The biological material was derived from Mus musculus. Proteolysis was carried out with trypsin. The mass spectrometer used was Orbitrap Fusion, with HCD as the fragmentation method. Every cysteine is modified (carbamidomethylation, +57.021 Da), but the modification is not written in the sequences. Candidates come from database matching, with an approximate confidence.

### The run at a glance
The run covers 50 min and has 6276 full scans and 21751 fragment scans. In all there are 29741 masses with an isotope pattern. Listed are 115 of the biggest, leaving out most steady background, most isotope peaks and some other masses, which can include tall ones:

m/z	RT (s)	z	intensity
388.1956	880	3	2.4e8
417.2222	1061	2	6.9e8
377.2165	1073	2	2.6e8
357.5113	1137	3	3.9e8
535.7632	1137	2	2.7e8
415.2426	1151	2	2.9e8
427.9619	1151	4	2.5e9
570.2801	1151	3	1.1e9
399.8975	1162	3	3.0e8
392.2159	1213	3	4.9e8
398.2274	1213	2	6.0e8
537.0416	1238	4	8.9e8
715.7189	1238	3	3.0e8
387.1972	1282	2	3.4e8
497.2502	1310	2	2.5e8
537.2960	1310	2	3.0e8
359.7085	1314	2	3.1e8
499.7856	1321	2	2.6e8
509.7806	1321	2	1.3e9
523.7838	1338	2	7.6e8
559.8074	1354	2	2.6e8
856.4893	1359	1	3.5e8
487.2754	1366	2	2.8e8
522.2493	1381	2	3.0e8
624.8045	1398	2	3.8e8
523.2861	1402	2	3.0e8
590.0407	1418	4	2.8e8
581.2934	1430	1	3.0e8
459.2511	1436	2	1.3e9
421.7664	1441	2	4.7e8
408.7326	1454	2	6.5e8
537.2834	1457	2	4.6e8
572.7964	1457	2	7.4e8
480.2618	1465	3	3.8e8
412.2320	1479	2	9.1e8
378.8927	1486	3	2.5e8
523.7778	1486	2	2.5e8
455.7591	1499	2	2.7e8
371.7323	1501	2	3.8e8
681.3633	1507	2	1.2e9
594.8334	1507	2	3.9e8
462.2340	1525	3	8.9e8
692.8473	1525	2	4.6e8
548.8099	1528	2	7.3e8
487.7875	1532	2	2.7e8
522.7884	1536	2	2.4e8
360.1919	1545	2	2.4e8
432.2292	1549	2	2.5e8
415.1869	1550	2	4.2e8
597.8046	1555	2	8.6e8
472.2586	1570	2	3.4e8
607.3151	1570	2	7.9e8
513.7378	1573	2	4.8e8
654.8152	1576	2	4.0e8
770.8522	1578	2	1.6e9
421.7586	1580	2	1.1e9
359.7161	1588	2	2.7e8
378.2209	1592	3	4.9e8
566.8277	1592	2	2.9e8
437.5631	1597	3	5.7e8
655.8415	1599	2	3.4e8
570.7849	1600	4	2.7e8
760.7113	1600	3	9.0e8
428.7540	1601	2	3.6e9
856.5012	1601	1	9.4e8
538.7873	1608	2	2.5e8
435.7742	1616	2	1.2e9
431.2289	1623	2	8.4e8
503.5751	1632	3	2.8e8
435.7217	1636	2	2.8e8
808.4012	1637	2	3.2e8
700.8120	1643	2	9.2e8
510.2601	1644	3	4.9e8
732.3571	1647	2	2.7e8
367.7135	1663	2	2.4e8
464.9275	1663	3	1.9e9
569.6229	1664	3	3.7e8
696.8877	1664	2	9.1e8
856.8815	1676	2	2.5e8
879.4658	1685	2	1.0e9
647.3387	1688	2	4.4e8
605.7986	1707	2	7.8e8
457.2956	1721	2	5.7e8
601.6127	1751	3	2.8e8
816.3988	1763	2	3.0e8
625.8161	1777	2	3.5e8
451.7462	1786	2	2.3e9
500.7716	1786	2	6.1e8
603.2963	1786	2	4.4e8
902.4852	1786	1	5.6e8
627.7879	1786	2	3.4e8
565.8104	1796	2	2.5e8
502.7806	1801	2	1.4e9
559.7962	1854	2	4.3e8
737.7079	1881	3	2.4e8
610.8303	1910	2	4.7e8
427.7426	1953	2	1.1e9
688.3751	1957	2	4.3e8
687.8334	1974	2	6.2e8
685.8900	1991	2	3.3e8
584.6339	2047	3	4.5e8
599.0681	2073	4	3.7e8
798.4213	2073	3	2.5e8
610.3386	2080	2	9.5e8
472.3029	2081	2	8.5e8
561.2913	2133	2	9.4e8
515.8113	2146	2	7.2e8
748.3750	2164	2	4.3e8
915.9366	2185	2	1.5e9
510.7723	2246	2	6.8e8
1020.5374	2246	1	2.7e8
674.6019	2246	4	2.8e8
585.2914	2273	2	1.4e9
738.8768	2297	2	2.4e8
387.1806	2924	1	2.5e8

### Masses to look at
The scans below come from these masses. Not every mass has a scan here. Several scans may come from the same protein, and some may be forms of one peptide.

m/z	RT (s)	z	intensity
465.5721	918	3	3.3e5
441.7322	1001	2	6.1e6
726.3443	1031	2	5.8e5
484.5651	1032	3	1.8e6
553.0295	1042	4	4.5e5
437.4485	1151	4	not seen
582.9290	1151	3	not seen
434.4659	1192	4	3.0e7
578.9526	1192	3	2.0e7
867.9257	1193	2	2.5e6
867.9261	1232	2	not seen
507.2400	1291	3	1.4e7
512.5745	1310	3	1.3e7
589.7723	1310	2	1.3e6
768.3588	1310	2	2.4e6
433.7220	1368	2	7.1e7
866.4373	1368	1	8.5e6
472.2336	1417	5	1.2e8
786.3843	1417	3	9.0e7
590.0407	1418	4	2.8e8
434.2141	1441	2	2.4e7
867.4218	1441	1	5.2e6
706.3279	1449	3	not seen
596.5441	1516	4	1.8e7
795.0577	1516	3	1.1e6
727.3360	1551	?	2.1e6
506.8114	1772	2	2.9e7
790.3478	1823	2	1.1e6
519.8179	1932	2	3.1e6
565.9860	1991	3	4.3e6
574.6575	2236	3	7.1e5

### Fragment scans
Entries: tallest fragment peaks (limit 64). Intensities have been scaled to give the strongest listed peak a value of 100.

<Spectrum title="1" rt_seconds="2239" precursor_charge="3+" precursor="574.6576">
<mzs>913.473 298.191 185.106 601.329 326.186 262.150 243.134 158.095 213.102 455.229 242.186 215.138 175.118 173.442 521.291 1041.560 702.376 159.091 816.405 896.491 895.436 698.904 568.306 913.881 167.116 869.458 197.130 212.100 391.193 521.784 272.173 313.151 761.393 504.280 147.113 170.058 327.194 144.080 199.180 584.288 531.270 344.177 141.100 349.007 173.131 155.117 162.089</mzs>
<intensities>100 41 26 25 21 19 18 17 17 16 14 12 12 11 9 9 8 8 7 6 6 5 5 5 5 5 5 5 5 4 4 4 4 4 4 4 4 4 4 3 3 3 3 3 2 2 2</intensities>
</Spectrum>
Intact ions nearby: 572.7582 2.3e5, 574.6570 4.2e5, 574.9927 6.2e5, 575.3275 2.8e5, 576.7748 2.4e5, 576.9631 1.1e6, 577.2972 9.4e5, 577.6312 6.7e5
Possible peptides:
1. [Delta:H(2)C(2)]-LWELLKPNTPLESR	fairly confident, 85%
From: ELMO domain-containing protein 1 (Elmod1, Q3V1U8)
Peak assignments: 158.095 y1-NH3; 159.091 imm(W); 175.118 y1; 212.100 internal PN; 215.138 internal EL-CO; 242.186 internal LK; 243.134 internal EL; 262.150 y2; 298.191 a2; 313.151 internal PNT; 326.186 b2; 391.193 y3; 455.229 b3; 504.280 y4; 521.291 y9 2+; 568.306 b4; 601.329 y5; 698.904 y12 2+; 702.376 y6; 816.405 y7; 913.473 y8; 1041.560 y9

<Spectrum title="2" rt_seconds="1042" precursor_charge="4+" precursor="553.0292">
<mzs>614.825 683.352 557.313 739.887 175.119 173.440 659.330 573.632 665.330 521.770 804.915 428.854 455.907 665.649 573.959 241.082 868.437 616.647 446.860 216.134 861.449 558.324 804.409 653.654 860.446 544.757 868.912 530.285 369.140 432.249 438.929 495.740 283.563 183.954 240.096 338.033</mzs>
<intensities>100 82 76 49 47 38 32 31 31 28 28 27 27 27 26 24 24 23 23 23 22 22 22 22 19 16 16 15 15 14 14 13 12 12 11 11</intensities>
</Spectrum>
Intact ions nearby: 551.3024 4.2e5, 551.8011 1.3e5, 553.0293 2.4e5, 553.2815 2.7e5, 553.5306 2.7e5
Possible peptides:
1. SKEEQELHDIHSTRSKER	confident, 99%
From: Neuronal membrane glycoprotein M6-a (Gpm6a, P35802)
Peak assignments: 175.119 y1; 216.134 b2; 432.249 y3; 455.907 y11 3+; 557.313 y9 2+; 614.825 y10 2+; 665.330 y16 3+; 683.352 y11 2+; 739.887 y12 2+; 804.409 y13 2+; 804.915 y13 2+ iso1; 868.437 y14 2+

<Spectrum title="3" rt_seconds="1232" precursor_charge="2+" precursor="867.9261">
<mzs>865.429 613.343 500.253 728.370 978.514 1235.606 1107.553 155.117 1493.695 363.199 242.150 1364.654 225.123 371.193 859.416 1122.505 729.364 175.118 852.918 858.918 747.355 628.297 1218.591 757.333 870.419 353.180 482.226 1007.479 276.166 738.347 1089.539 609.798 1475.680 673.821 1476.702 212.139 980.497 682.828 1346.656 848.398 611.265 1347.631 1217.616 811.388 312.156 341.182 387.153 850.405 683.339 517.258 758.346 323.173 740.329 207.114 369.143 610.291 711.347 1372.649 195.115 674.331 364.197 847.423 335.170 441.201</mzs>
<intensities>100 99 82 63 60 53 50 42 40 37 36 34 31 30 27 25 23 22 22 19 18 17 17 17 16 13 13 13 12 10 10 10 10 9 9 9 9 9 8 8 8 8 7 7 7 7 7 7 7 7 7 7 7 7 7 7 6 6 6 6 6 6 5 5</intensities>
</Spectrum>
Possible peptides:
1. [Delta:H(2)C(2)]-SKEEQELHDIHSTR	fairly confident, 90%
From: Neuronal membrane glycoprotein M6-a (Gpm6a, P35802)
Peak assignments: 175.118 y1; 225.123 b2-NH3; 242.150 b2; 276.166 y2; 353.180 b3-H2O; 363.199 y3; 369.143 internal EEQ-H2O; 371.193 b3; 387.153 internal EEQ; 482.226 b4-H2O; 500.253 y4; 609.798 y10-NH3 2+; 610.291 b5-H2O; 611.265 b5-NH3; 613.343 y5; 628.297 b5; 673.821 y11-H2O 2+; 682.828 y11 2+; 711.347 y6-NH3; 728.370 y6; 738.347 y12-H2O 2+; 747.355 y12 2+; 757.333 b6; 811.388 y13 2+; 847.423 y7-H2O; 848.398 y7-NH3; 858.918 prec-H2O 2+; 859.416 prec-NH3 2+; 865.429 y7; 870.419 b7; 978.514 y8; 1007.479 b8; 1089.539 y9-H2O; 1107.553 y9; 1122.505 b9; 1217.616 y10-H2O; 1218.591 y10-NH3; 1235.606 b10; 1346.656 y11-H2O; 1347.631 y11-NH3; 1364.654 y11; 1372.649 b11; 1475.680 y12-H2O; 1493.695 y12

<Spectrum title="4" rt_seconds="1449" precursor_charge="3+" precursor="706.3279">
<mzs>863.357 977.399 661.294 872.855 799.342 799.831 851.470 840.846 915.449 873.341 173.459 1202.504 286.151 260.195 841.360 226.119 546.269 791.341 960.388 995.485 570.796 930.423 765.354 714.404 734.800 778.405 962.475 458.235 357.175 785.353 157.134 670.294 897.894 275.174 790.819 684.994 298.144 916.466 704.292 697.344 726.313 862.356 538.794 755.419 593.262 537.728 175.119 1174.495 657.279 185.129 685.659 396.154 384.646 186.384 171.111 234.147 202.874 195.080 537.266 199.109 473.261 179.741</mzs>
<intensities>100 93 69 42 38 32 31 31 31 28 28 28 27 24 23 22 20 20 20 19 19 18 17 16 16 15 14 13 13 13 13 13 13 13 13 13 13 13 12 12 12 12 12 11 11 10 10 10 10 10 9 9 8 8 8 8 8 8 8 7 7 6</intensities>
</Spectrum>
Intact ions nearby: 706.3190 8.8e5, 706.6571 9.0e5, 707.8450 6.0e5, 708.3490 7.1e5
Possible peptides:
1. REPYDSDNPQHEEM[Oxidation]LLK	confident, 99%
From: ELMO domain-containing protein 1 (Elmod1, Q3V1U8)
Peak assignments: 226.119 internal PQ; 260.195 y2; 286.151 b2; 396.154 internal HEE; 458.235 y7 2+; 537.728 b9 2+; 538.794 y9-CH4SO 2+; 546.269 b4; 570.796 y9 2+; 661.294 b5; 670.294 b11 2+; 684.994 prec-CH4SO 3+; 714.404 y6-CH4SO; 734.800 b12 2+; 778.405 y6; 790.819 b13-NH3 2+; 799.342 b13 2+; 863.357 b7; 872.855 b14 2+; 915.449 y7; 960.388 b8-NH3; 977.399 b8; 1202.504 b10

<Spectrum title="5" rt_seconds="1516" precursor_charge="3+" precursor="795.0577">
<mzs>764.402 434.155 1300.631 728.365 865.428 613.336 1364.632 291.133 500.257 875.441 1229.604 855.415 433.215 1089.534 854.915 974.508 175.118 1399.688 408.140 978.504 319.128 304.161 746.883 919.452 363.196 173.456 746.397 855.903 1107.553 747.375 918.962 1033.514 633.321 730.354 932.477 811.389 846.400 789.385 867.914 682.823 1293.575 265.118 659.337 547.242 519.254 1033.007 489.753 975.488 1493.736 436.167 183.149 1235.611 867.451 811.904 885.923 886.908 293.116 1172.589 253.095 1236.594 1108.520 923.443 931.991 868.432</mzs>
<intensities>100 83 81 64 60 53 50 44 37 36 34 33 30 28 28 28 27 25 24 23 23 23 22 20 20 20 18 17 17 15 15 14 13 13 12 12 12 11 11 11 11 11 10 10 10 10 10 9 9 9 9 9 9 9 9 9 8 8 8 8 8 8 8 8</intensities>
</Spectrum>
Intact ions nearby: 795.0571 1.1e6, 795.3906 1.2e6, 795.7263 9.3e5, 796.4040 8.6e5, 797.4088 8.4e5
Against scan 3, the neutral mass is about 648.31 Da heavier. The peaks in common include scan 3's y5, y6, y7, y8, y9, y11, y11 2+ and y13 2+.
Possible peptides:
1. [Delta:H(2)C(2)]-YEDIKSKEEQELHDIHSTR	fairly confident, 90%
From: Neuronal membrane glycoprotein M6-a (Gpm6a, P35802)
Peak assignments: 175.118 y1; 291.133 a2; 319.128 b2; 363.196 y3; 433.215 y7 2+; 434.155 b3; 489.753 y8 2+; 500.257 y4; 547.242 b4; 613.336 y5; 682.823 y11 2+; 728.365 y6; 789.385 prec-NH3 3+; 811.389 y13 2+; 846.400 y14-NH3 2+; 854.915 y14 2+; 855.415 y14 2+ iso1; 865.428 y7; 885.923 b14 2+; 918.962 y15 2+; 975.488 y16 2+; 978.504 y8; 1033.007 y17 2+; 1033.514 y17 2+ iso1; 1089.534 y9-H2O; 1107.553 y9; 1235.611 y10; 1364.632 y11

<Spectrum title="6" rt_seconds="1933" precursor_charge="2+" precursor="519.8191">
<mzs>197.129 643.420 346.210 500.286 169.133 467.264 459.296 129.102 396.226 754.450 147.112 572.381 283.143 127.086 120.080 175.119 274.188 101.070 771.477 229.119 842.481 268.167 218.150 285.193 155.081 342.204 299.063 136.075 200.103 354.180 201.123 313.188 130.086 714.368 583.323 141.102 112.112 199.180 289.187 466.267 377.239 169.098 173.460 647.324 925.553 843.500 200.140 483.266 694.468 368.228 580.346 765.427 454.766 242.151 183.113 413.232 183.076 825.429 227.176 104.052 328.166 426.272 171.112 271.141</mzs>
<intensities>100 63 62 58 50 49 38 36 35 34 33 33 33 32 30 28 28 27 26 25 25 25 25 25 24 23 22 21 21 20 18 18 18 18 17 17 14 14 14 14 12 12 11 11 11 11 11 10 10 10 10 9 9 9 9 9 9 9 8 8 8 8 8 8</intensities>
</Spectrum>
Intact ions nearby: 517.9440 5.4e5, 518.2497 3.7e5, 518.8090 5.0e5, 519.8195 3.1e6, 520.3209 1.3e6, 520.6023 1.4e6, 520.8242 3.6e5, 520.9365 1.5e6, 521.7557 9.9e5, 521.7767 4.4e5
Possible peptides:
1. [Delta:H(2)C(2)]-LGAQALLGAAK	fairly confident, 85%
From: Pyrroline-5-carboxylate reductase 2 (Pycr2, Q922Q4) (or a close relative)
Peak assignments: 101.070 imm(Q); 112.112 a1; 129.102 y1-H2O; 130.086 y1-NH3; 147.112 y1; 169.133 a2; 197.129 b2; 199.180 internal LL-CO; 200.103 internal AQ; 200.140 y2-H2O; 201.123 y2-NH3; 218.150 y2; 227.176 internal LL; 242.151 internal LGA; 268.167 b3; 271.141 internal AQA; 289.187 y3; 313.188 internal QAL; 328.166 internal GAQA; 346.210 y4; 368.228 a4; 396.226 b4; 426.272 internal QALL; 459.296 y5; 467.264 b5; 572.381 y6; 580.346 b6; 643.420 y7; 754.450 y8-NH3; 771.477 y8

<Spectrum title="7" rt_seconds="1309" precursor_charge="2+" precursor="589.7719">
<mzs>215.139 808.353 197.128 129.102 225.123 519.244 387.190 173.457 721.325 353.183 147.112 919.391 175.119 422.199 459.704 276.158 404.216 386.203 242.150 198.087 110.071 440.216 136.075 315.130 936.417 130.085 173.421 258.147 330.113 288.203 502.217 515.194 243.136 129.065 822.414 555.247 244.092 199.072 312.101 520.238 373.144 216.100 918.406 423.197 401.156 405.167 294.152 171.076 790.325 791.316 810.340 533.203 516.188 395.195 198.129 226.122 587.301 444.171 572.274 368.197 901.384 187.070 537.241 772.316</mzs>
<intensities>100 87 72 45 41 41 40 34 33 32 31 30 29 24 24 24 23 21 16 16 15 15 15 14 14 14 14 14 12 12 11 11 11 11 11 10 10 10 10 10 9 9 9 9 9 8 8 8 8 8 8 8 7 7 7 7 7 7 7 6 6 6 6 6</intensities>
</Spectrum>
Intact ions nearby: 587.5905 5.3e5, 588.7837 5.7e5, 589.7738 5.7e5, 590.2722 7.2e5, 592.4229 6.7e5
Possible peptides:
1. ELQSMADQEK	confident, 99%
From: Pyrroline-5-carboxylate reductase 2 (Pycr2, Q922Q4)
Peak assignments: 129.102 y1-H2O; 130.085 y1-NH3; 147.112 y1; 198.087 internal QS-H2O; 215.139 a2; 216.100 internal QS; 225.123 b2-H2O; 242.150 internal LQ; 243.136 b2; 258.147 y2-H2O; 276.158 y2; 315.130 internal ADQ; 353.183 b3-H2O; 386.203 y3-H2O; 387.190 y3-NH3; 404.216 y3; 440.216 b4-H2O; 459.704 y8-H2O 2+; 502.217 y4-NH3; 519.244 y4; 572.274 y5-H2O; 721.325 y6; 791.316 y7-NH3; 808.353 y7; 918.406 y8-H2O; 919.391 y8-NH3; 936.417 y8

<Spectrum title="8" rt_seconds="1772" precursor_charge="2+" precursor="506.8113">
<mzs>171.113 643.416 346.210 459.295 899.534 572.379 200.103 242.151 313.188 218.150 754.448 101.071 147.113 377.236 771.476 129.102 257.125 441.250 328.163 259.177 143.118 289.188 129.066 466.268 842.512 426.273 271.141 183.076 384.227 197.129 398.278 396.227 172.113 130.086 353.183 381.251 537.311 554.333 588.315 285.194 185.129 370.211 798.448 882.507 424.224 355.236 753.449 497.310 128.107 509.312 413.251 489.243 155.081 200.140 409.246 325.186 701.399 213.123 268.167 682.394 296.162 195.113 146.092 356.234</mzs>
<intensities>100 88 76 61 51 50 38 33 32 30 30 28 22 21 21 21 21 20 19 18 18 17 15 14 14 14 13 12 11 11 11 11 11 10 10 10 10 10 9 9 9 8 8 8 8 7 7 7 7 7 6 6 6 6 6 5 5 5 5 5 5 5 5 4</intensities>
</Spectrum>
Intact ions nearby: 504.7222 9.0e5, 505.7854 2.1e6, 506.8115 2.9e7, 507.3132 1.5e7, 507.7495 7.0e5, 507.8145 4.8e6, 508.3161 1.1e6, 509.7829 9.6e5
Relative to scan 6, the neutral mass is about 26.02 Da lighter. Shared peaks include scan 6's y1, y2, y3, y4, y5, y6, y7 and y8. Moved by the same mass: that scan's b2 to 171.113, b3 to 242.151, b4 to 370.211, b5 to 441.250, b6 to 554.333.
Possible peptides:
1. LGAQALLGAAK	confident, 99%
From: Pyrroline-5-carboxylate reductase 2 (Pycr2, Q922Q4) (or a close relative)
Peak assignments: 101.071 imm(Q); 129.066 internal GA; 129.102 y1-H2O; 130.086 y1-NH3; 143.118 a2; 147.113 y1; 171.113 b2; 185.129 internal AL; 200.103 internal AQ; 200.140 y2-H2O; 218.150 y2; 242.151 b3; 257.125 internal GAQ; 271.141 internal AQA; 289.188 y3; 313.188 internal QAL; 328.163 internal GAQA; 346.210 y4; 353.183 b4-NH3; 355.236 internal ALLG; 370.211 b4; 384.227 internal AQAL; 413.251 a5; 424.224 b5-NH3; 426.273 internal QALL; 441.250 b5; 459.295 y5; 554.333 b6; 572.379 y6; 643.416 y7; 754.448 y8-NH3; 771.476 y8; 842.512 y9; 882.507 y10-NH3; 899.534 y10

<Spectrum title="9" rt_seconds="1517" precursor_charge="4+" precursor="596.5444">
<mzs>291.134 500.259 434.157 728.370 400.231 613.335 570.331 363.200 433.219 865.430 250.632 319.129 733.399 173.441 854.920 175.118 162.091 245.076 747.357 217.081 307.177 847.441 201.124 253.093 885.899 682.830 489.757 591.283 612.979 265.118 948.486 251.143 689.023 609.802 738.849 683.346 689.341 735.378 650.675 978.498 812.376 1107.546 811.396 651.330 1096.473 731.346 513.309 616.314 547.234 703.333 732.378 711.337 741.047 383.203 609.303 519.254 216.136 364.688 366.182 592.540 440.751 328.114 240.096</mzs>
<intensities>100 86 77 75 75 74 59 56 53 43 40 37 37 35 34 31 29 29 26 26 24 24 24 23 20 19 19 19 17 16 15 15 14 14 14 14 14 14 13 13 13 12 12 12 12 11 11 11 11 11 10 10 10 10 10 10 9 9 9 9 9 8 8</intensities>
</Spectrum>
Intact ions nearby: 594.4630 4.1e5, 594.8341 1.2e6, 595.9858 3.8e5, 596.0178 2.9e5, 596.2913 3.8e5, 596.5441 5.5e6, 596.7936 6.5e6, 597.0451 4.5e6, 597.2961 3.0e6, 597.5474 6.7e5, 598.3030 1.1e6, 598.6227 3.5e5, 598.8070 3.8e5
The same neutral mass as scan 5, at another charge and at about the same time. The peaks in common include that scan's y7, y7 2+, y8, y8 2+, y9, y11 2+, y13 2+ and y14 2+.
Possible peptides:
1. [Delta:H(2)C(2)]-YEDIKSKEEQELHDIHSTR	fairly confident, 85%
From: Neuronal membrane glycoprotein M6-a (Gpm6a, P35802)
Peak assignments: 162.091 a1; 175.118 y1; 216.136 internal KS; 217.081 internal ED-CO; 245.076 internal ED; 250.632 y4 2+; 253.093 internal HD; 291.134 a2; 307.177 y5 2+; 319.129 b2; 363.200 y3; 364.688 y6 2+; 433.219 y7 2+; 434.157 b3; 489.757 y8 2+; 500.259 y4; 547.234 b4; 609.303 y10-H2O 2+; 609.802 y10-NH3 2+; 612.979 y15 3+; 613.335 y5; 650.675 y16 3+; 682.830 y11 2+; 689.023 y17 3+; 703.333 b11 2+; 711.337 y6-NH3; 728.370 y6; 738.849 y12-NH3 2+; 747.357 y12 2+; 811.396 y13 2+; 854.920 y14 2+; 865.430 y7; 885.899 b14 2+; 978.498 y8; 1107.546 y9

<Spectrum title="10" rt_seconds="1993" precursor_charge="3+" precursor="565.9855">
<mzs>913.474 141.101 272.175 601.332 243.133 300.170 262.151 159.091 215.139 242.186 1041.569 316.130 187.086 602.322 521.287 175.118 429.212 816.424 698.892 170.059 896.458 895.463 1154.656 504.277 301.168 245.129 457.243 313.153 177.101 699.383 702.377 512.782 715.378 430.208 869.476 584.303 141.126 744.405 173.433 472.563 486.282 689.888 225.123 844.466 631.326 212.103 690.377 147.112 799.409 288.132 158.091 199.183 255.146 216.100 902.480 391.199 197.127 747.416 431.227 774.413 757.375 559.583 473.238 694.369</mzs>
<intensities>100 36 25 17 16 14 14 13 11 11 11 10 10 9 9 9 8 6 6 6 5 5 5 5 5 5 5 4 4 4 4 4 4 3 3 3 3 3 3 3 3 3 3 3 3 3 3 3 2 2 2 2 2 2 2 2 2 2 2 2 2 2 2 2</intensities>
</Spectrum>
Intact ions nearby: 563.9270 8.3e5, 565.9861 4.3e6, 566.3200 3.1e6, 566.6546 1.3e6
Relative to scan 1, this peptide measures about 26.02 Da lighter. Recurring here: that scan's y4, y5, y6, y7, y8, y9, y9 2+ and y12 2+. Shifted by that mass: scan 1's b2 to 300.170, b3 to 429.212.
Possible peptides:
1. LWELLKPNTPLESR	confident, 99%
From: ELMO domain-containing protein 1 (Elmod1, Q3V1U8)
Peak assignments: 158.091 y1-NH3; 159.091 imm(W); 175.118 y1; 212.103 internal PN; 215.139 internal EL-CO; 216.100 internal NT; 225.123 internal EL-H2O; 242.186 internal LK; 243.133 internal EL; 262.151 y2; 272.175 a2; 288.132 internal WE-CO; 300.170 b2; 301.168 y5 2+; 313.153 internal PNT; 316.130 internal WE; 429.212 b3; 457.243 y8 2+; 504.277 y4; 521.287 y9 2+; 584.303 y5-NH3; 601.332 y5; 689.888 y12-H2O 2+; 690.377 y12-NH3 2+; 698.892 y12 2+; 702.377 y6; 816.424 y7; 895.463 y8-H2O; 913.474 y8; 1041.569 y9; 1154.656 y10

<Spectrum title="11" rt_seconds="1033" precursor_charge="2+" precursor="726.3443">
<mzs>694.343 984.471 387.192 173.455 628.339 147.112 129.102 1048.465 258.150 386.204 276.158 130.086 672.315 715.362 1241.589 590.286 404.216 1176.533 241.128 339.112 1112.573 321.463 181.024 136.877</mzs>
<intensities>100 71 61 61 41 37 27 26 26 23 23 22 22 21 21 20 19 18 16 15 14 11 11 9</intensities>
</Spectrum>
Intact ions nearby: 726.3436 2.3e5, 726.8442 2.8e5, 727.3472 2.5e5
Compared with scan 7, this peptide measures about 273.14 Da heavier. Shared peaks include scan 7's y1, y2 and y3.
Possible peptides:
1. TRELQSM[Oxidation]ADQEK	confident, 99%
From: Pyrroline-5-carboxylate reductase 2 (Pycr2, Q922Q4)
Peak assignments: 129.102 y1-H2O; 130.086 y1-NH3; 147.112 y1; 241.128 b2-NH3; 276.158 y2; 386.204 y3-H2O; 387.192 b3; 404.216 y3; 590.286 y5; 628.339 b5; 694.343 prec-CH4SO 2+; 715.362 b6; 984.471 b9-CH4SO; 1048.465 b9; 1176.533 b10

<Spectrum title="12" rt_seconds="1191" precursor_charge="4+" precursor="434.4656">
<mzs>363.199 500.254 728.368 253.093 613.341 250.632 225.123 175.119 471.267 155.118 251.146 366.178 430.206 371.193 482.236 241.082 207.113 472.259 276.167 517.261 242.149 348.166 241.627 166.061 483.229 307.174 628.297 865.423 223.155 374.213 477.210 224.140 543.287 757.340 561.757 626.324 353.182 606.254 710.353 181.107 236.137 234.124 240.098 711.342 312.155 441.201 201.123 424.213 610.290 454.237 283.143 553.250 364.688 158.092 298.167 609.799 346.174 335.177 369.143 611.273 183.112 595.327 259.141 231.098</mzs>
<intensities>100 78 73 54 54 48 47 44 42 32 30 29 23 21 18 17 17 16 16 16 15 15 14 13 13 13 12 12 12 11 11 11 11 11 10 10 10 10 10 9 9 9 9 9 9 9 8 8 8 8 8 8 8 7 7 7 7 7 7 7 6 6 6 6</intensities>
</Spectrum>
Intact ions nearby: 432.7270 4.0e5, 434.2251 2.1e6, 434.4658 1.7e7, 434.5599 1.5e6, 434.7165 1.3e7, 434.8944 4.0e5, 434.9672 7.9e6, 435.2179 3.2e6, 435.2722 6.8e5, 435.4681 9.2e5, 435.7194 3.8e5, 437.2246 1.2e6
Same neutral mass as scan 3, in a different charge state. Recurring here: scan 3's b6, y1, y2, y3, y4, y5, y6 and y7.
Possible peptides:
1. [Delta:H(2)C(2)]-SKEEQELHDIHSTR	fairly confident, 90%
From: Neuronal membrane glycoprotein M6-a (Gpm6a, P35802)
Peak assignments: 158.092 y1-NH3; 175.119 y1; 224.140 b2-H2O; 225.123 b2-NH3; 241.627 y4-H2O 2+; 242.149 b2; 250.632 y4 2+; 253.093 internal HD; 259.141 y2-NH3; 276.167 y2; 298.167 y5-H2O 2+; 307.174 y5 2+; 346.174 y3-NH3; 353.182 b3-H2O; 363.199 y3; 364.688 y6 2+; 366.178 internal LHD; 371.193 b3; 424.213 y7-H2O 2+; 430.206 prec-NH3 4+; 483.229 y4-NH3; 500.254 y4; 561.757 b9 2+; 595.327 y5-H2O; 609.799 y10-NH3 2+; 613.341 y5; 628.297 b5; 710.353 y6-H2O; 711.342 y6-NH3; 728.368 y6; 757.340 b6; 865.423 y7

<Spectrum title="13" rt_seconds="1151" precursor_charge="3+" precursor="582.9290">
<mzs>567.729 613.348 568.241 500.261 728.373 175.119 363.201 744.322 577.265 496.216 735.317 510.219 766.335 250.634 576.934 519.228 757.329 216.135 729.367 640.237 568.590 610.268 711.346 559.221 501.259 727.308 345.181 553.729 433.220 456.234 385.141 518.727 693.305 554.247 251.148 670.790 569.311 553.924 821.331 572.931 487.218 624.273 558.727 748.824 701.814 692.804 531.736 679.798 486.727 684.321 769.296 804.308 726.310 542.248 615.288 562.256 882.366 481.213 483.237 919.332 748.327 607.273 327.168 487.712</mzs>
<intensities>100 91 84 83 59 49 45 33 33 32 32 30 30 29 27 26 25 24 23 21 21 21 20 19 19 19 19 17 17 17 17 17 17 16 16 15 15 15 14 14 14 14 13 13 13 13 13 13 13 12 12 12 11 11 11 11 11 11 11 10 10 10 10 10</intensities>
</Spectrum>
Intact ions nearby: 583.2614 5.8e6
Compared with scan 3, this peptide measures about 11.93 Da heavier. The peaks in common include that scan's y1, y3, y4, y5 and y6. Shifted by that mass: that scan's b7 to 882.366.
Possible peptides:
1. SKEEQELHDIHSTR and a calcium ion in place of two protons (+37.947 Da), position not fixed by the fragments	fairly confident, 90%
From: Neuronal membrane glycoprotein M6-a (Gpm6a, P35802)
Peak assignments: 175.119 y1; 216.135 b2; 250.634 y4 2+; 327.168 b3-H2O; 345.181 b3; 363.201 y3; 385.141 b6 2+; 433.220 y7 2+; 483.237 y4-NH3; 500.261 y4; 510.219 b8 2+; 553.924 y13 3+; 558.727 b9-H2O 2+; 559.221 b9-NH3 2+; 567.729 b9 2+; 576.934 prec-H2O 3+; 577.265 prec-NH3 3+; 613.348 y5; 624.273 b10 2+; 692.804 b11 2+; 693.305 y11-NH3 2+; 701.814 y11 2+; 711.346 y6-NH3; 727.308 b12-H2O 2+; 728.373 y6; 757.329 y12-H2O 2+; 766.335 y12 2+; 882.366 b7

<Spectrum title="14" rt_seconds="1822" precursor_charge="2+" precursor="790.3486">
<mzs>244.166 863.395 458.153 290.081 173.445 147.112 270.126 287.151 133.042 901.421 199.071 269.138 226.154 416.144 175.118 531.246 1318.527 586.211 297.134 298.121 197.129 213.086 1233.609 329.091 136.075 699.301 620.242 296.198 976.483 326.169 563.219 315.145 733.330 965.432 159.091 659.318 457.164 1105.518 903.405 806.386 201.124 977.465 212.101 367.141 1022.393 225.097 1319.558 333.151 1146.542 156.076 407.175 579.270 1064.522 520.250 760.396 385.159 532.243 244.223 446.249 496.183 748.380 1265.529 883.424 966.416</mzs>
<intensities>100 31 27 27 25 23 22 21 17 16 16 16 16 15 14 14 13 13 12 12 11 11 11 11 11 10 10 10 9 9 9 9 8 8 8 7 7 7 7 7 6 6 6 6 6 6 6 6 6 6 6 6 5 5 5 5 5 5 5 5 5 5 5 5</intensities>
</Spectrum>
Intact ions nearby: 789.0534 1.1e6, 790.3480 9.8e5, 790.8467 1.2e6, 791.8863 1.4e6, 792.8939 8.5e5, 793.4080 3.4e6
Possible peptides:
1. QWCEIGFQGDDPK	confident, 99%
From: ELMO domain-containing protein 1 (Elmod1, Q3V1U8)
Peak assignments: 133.042 imm(C(cam)); 147.112 y1; 159.091 imm(W); 213.086 internal DP; 226.154 y2-H2O; 244.166 y2; 287.151 a2; 290.081 internal CE; 297.134 b2-H2O; 298.121 b2-NH3; 315.145 b2; 416.144 internal QGDD; 457.164 b3-H2O; 458.153 b3-NH3; 531.246 y5; 586.211 b4-H2O; 699.301 b5-H2O; 863.395 y8; 976.483 y9; 1105.518 y10; 1265.529 y11; 1318.527 b11-H2O

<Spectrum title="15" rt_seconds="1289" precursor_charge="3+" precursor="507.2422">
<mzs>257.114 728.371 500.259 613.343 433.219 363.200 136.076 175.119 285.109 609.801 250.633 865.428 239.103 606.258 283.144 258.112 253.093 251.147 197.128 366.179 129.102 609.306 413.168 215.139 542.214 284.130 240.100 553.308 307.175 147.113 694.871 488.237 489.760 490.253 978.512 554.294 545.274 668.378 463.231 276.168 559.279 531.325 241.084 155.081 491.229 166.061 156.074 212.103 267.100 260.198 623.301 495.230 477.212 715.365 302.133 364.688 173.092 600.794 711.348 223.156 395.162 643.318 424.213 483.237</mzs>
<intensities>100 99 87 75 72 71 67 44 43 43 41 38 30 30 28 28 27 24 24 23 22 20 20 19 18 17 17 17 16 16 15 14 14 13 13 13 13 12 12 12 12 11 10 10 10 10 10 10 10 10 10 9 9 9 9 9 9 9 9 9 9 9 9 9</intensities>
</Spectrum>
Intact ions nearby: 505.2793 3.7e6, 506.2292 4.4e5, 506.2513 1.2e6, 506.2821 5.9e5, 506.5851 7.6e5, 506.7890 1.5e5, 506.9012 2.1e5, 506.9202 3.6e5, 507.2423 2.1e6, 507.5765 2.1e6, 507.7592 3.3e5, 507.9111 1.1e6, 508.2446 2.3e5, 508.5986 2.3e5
Relative to scan 12, this peptide measures about 215.13 Da lighter. The peaks in common include that scan's y3, y4, y4 2+, y5, y5 2+, y6, y6 2+ and y7. Moved by the same mass: that scan's b5 to 413.168 (b3 here), b6 to 542.214 (b4 here).
Possible peptides:
1. [Delta:H(2)C(2)]-EEQELHDIHSTR	fairly confident, 90%
From: Neuronal membrane glycoprotein M6-a (Gpm6a, P35802)
Peak assignments: 175.119 y1; 250.633 y4 2+; 253.093 internal HD; 257.114 a2; 267.100 b2-H2O; 276.168 y2; 285.109 b2; 307.175 y5 2+; 363.200 y3; 364.688 y6 2+; 366.179 internal LHD; 395.162 b3-H2O; 413.168 b3; 424.213 y7-H2O 2+; 433.219 y7 2+; 483.237 y4-NH3; 489.760 y8 2+; 500.259 y4; 542.214 b4; 545.274 y9-H2O 2+; 609.306 y10-H2O 2+; 609.801 y10-NH3 2+; 613.343 y5; 711.348 y6-NH3; 728.371 y6; 865.428 y7; 978.512 y8

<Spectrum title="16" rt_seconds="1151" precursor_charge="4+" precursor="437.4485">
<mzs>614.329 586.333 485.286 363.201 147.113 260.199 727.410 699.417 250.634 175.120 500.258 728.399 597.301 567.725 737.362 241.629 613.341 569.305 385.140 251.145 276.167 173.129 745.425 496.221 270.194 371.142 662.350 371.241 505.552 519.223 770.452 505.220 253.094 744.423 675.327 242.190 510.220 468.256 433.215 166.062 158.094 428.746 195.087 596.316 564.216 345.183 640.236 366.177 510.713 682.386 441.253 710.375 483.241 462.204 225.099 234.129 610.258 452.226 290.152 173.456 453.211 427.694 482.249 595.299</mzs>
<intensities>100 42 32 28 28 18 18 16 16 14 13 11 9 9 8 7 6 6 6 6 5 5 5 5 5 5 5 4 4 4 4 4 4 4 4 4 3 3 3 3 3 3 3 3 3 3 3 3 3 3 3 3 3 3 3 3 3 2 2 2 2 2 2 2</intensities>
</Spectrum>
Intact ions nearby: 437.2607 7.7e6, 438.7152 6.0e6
Same neutral mass as scan 13, at another charge and at about the same time. A modification may sit on another residue here, which would move the fragments between the two sites. The peaks in common include scan 13's b8 2+, b9 2+, y1, y3, y4, y4 2+, y5 and y7 2+.
Possible peptides:
1. SKEEQELHDIHSTR + a calcium ion in place of two protons (+37.947 Da) (site open)	fairly confident, 90%
From: Neuronal membrane glycoprotein M6-a (Gpm6a, P35802)
Peak assignments: 158.094 y1-NH3; 175.120 y1; 241.629 y4-H2O 2+; 250.634 y4 2+; 276.167 y2; 345.183 b3; 363.201 y3; 366.177 internal LHD; 385.140 b6 2+; 433.215 y7 2+; 453.211 internal DIHS; 462.204 b11 3+; 482.249 y4-H2O; 483.241 y4-NH3; 500.258 y4; 510.220 b8 2+; 567.725 b9 2+; 596.316 y5-NH3; 613.341 y5; 640.236 b5; 710.375 y6-H2O

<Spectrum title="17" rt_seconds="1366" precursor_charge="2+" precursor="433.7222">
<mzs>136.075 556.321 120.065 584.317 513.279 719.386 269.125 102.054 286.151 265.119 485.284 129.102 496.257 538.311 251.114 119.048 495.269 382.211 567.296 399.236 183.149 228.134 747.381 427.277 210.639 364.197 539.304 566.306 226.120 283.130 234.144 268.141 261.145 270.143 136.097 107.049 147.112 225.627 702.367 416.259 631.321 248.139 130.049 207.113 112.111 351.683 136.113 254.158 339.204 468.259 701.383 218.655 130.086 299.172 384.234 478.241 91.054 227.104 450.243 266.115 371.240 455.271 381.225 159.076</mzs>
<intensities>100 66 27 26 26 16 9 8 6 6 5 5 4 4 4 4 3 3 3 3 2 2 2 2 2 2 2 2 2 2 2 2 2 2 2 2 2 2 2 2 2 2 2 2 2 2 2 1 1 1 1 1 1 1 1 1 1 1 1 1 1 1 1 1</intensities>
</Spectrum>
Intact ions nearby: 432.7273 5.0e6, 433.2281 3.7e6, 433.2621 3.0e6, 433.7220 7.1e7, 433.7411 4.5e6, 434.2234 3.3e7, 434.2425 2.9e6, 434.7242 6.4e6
Possible peptides:
1. ERLNAYT	confident, 99%
From: Neuronal membrane glycoprotein M6-a (Gpm6a, P35802)
Peak assignments: 102.054 a1; 120.065 y1; 136.075 imm(Y); 228.134 internal LN; 248.139 b4-H2O 2+; 265.119 y2-H2O; 268.141 b2-H2O; 269.125 b2-NH3; 283.130 y2; 286.151 b2; 299.172 internal LNA; 371.240 a3; 381.225 b3-H2O; 382.211 b3-NH3; 384.234 internal RLN; 399.236 b3; 455.271 internal RLNA; 485.284 a4; 495.269 b4-H2O; 496.257 b4-NH3; 513.279 b4; 556.321 a5; 566.306 b5-H2O; 567.296 b5-NH3; 584.317 b5; 719.386 y6-H2O; 747.381 b6

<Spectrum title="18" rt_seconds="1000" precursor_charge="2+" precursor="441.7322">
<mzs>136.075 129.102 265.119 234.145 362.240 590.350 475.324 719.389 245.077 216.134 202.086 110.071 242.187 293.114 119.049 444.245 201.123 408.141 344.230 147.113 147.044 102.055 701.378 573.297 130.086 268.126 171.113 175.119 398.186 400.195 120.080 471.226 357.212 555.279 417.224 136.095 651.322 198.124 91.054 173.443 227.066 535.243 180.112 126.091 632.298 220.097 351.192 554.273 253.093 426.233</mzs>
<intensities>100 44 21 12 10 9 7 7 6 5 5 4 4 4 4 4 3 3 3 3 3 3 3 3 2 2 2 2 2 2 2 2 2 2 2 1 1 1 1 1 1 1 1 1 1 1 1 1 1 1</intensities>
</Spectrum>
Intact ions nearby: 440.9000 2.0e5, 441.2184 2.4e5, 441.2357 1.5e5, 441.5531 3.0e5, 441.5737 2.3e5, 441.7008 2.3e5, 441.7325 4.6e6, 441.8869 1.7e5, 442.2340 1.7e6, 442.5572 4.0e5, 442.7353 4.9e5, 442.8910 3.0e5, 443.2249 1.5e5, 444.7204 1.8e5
Possible peptides:
1. YEDIKSK	confident, 99%
From: Neuronal membrane glycoprotein M6-a (Gpm6a, P35802)
Peak assignments: 102.055 imm(E); 129.102 y1-H2O; 130.086 y1-NH3; 136.075 imm(Y); 147.113 y1; 216.134 y2-H2O; 227.066 internal ED-H2O; 234.145 y2; 242.187 internal IK; 245.077 internal ED; 265.119 a2; 293.114 b2; 344.230 y3-H2O; 351.192 y6-H2O 2+; 357.212 internal DIK; 362.240 y3; 408.141 b3; 444.245 internal DIKS; 475.324 y4; 590.350 y5; 632.298 b5-NH3; 701.378 y6-H2O; 719.389 y6

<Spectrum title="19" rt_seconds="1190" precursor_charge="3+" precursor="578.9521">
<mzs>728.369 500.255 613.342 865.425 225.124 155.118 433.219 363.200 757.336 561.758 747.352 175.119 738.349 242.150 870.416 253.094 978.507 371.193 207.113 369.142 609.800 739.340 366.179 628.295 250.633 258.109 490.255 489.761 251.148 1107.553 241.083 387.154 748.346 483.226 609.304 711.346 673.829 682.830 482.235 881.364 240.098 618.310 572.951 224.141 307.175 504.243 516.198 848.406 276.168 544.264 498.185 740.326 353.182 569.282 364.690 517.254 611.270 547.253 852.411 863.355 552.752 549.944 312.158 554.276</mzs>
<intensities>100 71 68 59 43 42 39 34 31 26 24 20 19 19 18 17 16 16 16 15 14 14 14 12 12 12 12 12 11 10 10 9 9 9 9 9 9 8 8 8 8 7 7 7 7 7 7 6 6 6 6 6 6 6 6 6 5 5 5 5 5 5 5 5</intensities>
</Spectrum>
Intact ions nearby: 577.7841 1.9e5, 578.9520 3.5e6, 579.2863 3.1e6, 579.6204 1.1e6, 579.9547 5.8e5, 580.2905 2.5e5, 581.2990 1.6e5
The same neutral mass as scan 12, in a different charge state and at about the same time. Shared peaks include that scan's y3, y4, y4 2+, y5, y5 2+, y6, y6 2+ and y7.
Possible peptides:
1. [Delta:H(2)C(2)]-SKEEQELHDIHSTR	fairly confident, 90%
From: Neuronal membrane glycoprotein M6-a (Gpm6a, P35802)
Peak assignments: 175.119 y1; 224.141 b2-H2O; 225.124 b2-NH3; 240.098 internal EQ-H2O; 242.150 b2; 250.633 y4 2+; 251.148 internal LH; 253.094 internal HD; 258.109 internal EQ; 276.168 y2; 307.175 y5 2+; 353.182 b3-H2O; 363.200 y3; 364.690 y6 2+; 366.179 internal LHD; 369.142 internal EEQ-H2O; 371.193 b3; 387.154 internal EEQ; 433.219 y7 2+; 483.226 y4-NH3; 489.761 y8 2+; 500.255 y4; 504.243 b8 2+; 516.198 internal EEQE; 552.752 b9-H2O 2+; 554.276 y9 2+; 561.758 b9 2+; 572.951 prec-H2O 3+; 609.800 y10-NH3 2+; 611.270 b5-NH3; 613.342 y5; 628.295 b5; 673.829 y11-H2O 2+; 682.830 y11 2+; 711.346 y6-NH3; 728.369 y6; 738.349 y12-H2O 2+; 747.352 y12 2+; 757.336 b6; 848.406 y7-NH3; 852.411 b7-H2O; 865.425 y7; 870.416 b7; 978.507 y8; 1107.553 y9

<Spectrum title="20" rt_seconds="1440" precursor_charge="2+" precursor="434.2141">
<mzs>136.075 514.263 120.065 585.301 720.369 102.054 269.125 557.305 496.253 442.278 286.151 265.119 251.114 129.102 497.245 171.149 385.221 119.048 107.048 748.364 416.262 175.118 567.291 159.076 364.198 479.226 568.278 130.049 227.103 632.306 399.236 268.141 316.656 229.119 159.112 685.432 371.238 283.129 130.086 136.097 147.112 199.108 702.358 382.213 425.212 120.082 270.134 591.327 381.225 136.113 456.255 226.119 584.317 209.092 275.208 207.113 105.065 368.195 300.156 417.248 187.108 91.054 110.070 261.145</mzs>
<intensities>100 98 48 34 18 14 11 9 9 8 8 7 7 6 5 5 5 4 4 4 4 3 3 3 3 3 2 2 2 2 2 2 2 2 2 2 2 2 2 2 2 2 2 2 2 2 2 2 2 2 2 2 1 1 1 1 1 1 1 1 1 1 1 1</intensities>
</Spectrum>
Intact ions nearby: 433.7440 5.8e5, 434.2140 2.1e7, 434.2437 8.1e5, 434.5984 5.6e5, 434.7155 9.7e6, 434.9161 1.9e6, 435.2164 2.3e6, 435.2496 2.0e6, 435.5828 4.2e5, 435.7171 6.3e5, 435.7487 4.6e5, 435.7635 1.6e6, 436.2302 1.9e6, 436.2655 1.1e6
Compared with scan 17, the neutral mass is about 0.98 Da heavier. Shared peaks include that scan's b2, b3, y1 and y2. Shifted by that mass: that scan's b4 to 514.263, b5 to 585.301, b6 to 748.364.
Possible peptides:
1. ERLN[Deamidated]AYT	confident, 98%
From: Neuronal membrane glycoprotein M6-a (Gpm6a, P35802)
Peak assignments: 102.054 a1; 120.065 y1; 136.075 imm(Y); 229.119 internal LN[Deamidated]; 265.119 y2-H2O; 268.141 b2-H2O; 269.125 b2-NH3; 283.129 y2; 286.151 b2; 300.156 internal LN[Deamidated]A; 371.238 a3; 381.225 b3-H2O; 382.213 b3-NH3; 385.221 internal RLN[Deamidated]; 399.236 b3; 425.212 prec-H2O 2+; 456.255 internal RLN[Deamidated]A; 496.253 b4-H2O; 514.263 b4; 557.305 a5; 567.291 b5-H2O; 568.278 b5-NH3; 585.301 b5; 720.369 y6-H2O; 748.364 b6

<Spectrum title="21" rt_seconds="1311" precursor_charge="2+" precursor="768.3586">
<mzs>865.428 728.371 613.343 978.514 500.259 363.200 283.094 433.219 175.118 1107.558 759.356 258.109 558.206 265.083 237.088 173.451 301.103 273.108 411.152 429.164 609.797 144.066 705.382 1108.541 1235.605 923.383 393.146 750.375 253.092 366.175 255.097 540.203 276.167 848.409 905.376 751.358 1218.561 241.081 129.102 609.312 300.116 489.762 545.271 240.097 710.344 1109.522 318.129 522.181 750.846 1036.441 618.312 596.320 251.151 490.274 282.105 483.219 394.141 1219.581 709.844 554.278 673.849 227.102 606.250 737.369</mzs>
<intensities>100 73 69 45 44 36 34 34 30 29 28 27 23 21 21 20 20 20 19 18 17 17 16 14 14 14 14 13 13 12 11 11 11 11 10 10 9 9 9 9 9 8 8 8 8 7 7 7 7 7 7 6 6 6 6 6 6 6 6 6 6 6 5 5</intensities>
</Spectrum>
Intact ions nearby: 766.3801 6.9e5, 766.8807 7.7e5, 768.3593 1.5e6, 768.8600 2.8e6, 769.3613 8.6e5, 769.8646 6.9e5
Against scan 15, this peptide measures about 16.00 Da heavier. The peaks in common include that scan's y3, y4, y5, y6, y7, y7 2+, y8 and y8 2+. Moved by the same mass: scan 15's b2 to 301.103, b3 to 429.164, b4 to 558.206.
Possible peptides:
1. [Acetyl]-EEQELHDIHSTR	fairly confident, 85%
From: Neuronal membrane glycoprotein M6-a (Gpm6a, P35802)
Peak assignments: 144.066 a1; 175.118 y1; 240.097 internal EQ-H2O; 251.151 internal LH; 253.092 internal HD; 258.109 internal EQ; 273.108 a2; 276.167 y2; 283.094 b2-H2O; 301.103 b2; 363.200 y3; 366.175 internal LHD; 411.152 b3-H2O; 429.164 b3; 433.219 y7 2+; 489.762 y8 2+; 500.259 y4; 545.271 y9-H2O 2+; 554.278 y9 2+; 558.206 b4; 596.320 y5-NH3; 609.312 y10-H2O 2+; 609.797 y10-NH3 2+; 613.343 y5; 618.312 y10 2+; 728.371 y6; 759.356 prec-H2O 2+; 848.409 y7-NH3; 865.428 y7; 923.383 b7; 978.514 y8; 1107.558 y9; 1235.605 y10

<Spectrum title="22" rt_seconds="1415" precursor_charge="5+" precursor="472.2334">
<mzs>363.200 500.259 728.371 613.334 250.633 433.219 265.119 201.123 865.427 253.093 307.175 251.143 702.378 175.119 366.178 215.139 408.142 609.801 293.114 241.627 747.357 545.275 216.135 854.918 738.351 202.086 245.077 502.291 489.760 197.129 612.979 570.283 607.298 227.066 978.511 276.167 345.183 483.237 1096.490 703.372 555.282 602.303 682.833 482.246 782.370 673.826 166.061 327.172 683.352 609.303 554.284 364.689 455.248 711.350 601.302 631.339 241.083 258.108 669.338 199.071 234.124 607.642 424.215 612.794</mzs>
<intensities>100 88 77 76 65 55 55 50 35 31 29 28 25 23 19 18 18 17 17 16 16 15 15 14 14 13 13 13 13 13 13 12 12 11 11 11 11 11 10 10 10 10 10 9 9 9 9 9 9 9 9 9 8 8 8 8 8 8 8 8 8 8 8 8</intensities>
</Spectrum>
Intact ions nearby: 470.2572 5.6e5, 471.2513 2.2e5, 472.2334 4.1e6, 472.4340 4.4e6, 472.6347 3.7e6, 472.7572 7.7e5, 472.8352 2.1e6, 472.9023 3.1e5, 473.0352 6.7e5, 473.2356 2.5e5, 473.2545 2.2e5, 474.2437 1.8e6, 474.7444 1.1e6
Compared with scan 9, the neutral mass is about 26.02 Da lighter. The peaks in common include scan 9's y7, y7 2+, y8, y8 2+, y11 2+, y12 2+, y14 2+ and y15 3+. Moved by the same mass: that scan's b2 to 293.114, b3 to 408.142.
Possible peptides:
1. YEDIKSKEEQELHDIHSTR	confident, 99%
From: Neuronal membrane glycoprotein M6-a (Gpm6a, P35802)
Peak assignments: 175.119 y1; 216.135 internal KS; 227.066 internal ED-H2O; 241.627 y4-H2O 2+; 245.077 internal ED; 250.633 y4 2+; 253.093 internal HD; 258.108 internal EQ; 265.119 a2; 276.167 y2; 293.114 b2; 307.175 y5 2+; 363.200 y3; 364.689 y6 2+; 366.178 internal LHD; 408.142 b3; 424.215 b7-NH3 2+; 433.219 y7 2+; 482.246 y4-H2O; 483.237 y4-NH3; 489.760 y8 2+; 500.259 y4; 545.275 y9-H2O 2+; 554.284 y9 2+; 570.283 y14 3+; 609.303 y10-H2O 2+; 609.801 y10-NH3 2+; 612.979 y15 3+; 673.826 y11-H2O 2+; 682.833 y11 2+; 711.350 y6-NH3; 728.371 y6; 738.351 b12-NH3 2+; 747.357 y12 2+; 854.918 y14 2+; 865.427 y7; 978.511 y8

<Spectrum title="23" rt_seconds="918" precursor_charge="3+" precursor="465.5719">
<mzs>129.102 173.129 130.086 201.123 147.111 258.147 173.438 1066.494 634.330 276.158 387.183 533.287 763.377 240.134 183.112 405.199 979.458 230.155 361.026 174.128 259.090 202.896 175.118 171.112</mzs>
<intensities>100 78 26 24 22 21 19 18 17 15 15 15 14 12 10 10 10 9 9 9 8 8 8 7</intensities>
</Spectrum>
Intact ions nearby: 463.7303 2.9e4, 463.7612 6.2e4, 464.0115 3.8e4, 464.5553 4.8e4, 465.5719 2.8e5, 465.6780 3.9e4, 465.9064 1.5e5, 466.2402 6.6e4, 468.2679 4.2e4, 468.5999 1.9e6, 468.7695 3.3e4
Possible peptides:
1. KSLSSEETKEEK	confident, 99%
From: Steroid receptor RNA activator 1 (Sra1, Q80VJ2)
Peak assignments: 129.102 y1-H2O; 130.086 y1-NH3; 147.111 y1; 258.147 y2-H2O; 276.158 y2; 387.183 y3-H2O; 405.199 y3; 533.287 y4; 634.330 y5; 763.377 y6; 979.458 y8; 1066.494 y9

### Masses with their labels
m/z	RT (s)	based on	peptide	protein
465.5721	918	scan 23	KSLSSEETKEEK	Sra1
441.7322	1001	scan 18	YEDIKSK	Gpm6a
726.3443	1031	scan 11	TRELQSM[Oxidation]ADQEK	Pycr2
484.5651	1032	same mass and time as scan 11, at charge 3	TRELQSM[Oxidation]ADQEK	Pycr2
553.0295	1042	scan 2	SKEEQELHDIHSTRSKER	Gpm6a
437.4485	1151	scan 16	SKEEQELHDIHSTR with a calcium ion in place of two protons (+37.947 Da) (unlocalised)	Gpm6a
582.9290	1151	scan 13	SKEEQELHDIHSTR with a calcium ion in place of two protons (+37.947 Da) (unlocalised)	Gpm6a
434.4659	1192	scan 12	[Delta:H(2)C(2)]-SKEEQELHDIHSTR	Gpm6a
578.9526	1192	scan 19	[Delta:H(2)C(2)]-SKEEQELHDIHSTR	Gpm6a
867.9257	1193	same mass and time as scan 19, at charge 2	[Delta:H(2)C(2)]-SKEEQELHDIHSTR	Gpm6a
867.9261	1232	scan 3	[Delta:H(2)C(2)]-SKEEQELHDIHSTR	Gpm6a
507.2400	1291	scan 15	[Delta:H(2)C(2)]-EEQELHDIHSTR	Gpm6a
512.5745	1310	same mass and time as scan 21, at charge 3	[Acetyl]-EEQELHDIHSTR	Gpm6a
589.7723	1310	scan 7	ELQSMADQEK	Pycr2
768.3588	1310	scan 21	[Acetyl]-EEQELHDIHSTR	Gpm6a
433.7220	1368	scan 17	ERLNAYT	Gpm6a
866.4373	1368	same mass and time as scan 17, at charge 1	ERLNAYT	Gpm6a
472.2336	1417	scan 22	YEDIKSKEEQELHDIHSTR	Gpm6a
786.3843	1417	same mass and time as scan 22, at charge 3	YEDIKSKEEQELHDIHSTR	Gpm6a
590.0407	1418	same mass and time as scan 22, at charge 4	YEDIKSKEEQELHDIHSTR	Gpm6a
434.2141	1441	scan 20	ERLN[Deamidated]AYT	Gpm6a
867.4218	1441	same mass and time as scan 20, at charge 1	ERLN[Deamidated]AYT	Gpm6a
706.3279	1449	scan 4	REPYDSDNPQHEEM[Oxidation]LLK	Elmod1
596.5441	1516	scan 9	[Delta:H(2)C(2)]-YEDIKSKEEQELHDIHSTR	Gpm6a
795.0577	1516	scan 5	[Delta:H(2)C(2)]-YEDIKSKEEQELHDIHSTR	Gpm6a
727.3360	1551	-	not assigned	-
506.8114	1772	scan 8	LGAQALLGAAK	Pycr2 (or a close relative)
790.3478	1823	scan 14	QWCEIGFQGDDPK	Elmod1
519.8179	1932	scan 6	[Delta:H(2)C(2)]-LGAQALLGAAK	Pycr2 (or a close relative)
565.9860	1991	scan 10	LWELLKPNTPLESR	Elmod1
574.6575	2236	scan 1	[Delta:H(2)C(2)]-LWELLKPNTPLESR	Elmod1

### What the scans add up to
- Scans 1, 4, 10 and 14: 3 peptides of ELMO domain-containing protein 1 (Elmod1, Q3V1U8). These scans cover residues 124-154 and 158-170 of its 326 residues.
- Scans 2, 3, 5, 9, 12, 13, 15, 16, 17, 18, 19, 20, 21 and 22: 6 peptides of Neuronal membrane glycoprotein M6-a (Gpm6a, P35802). These scans cover residues 251-278 of its 278 residues.
- Scans 6, 7, 8 and 11: 3 peptides of Pyrroline-5-carboxylate reductase 2 (Pycr2, Q922Q4). These scans cover residues 205-215 and 265-276 of its 320 residues. 1 of the peptides could also come from a close relative.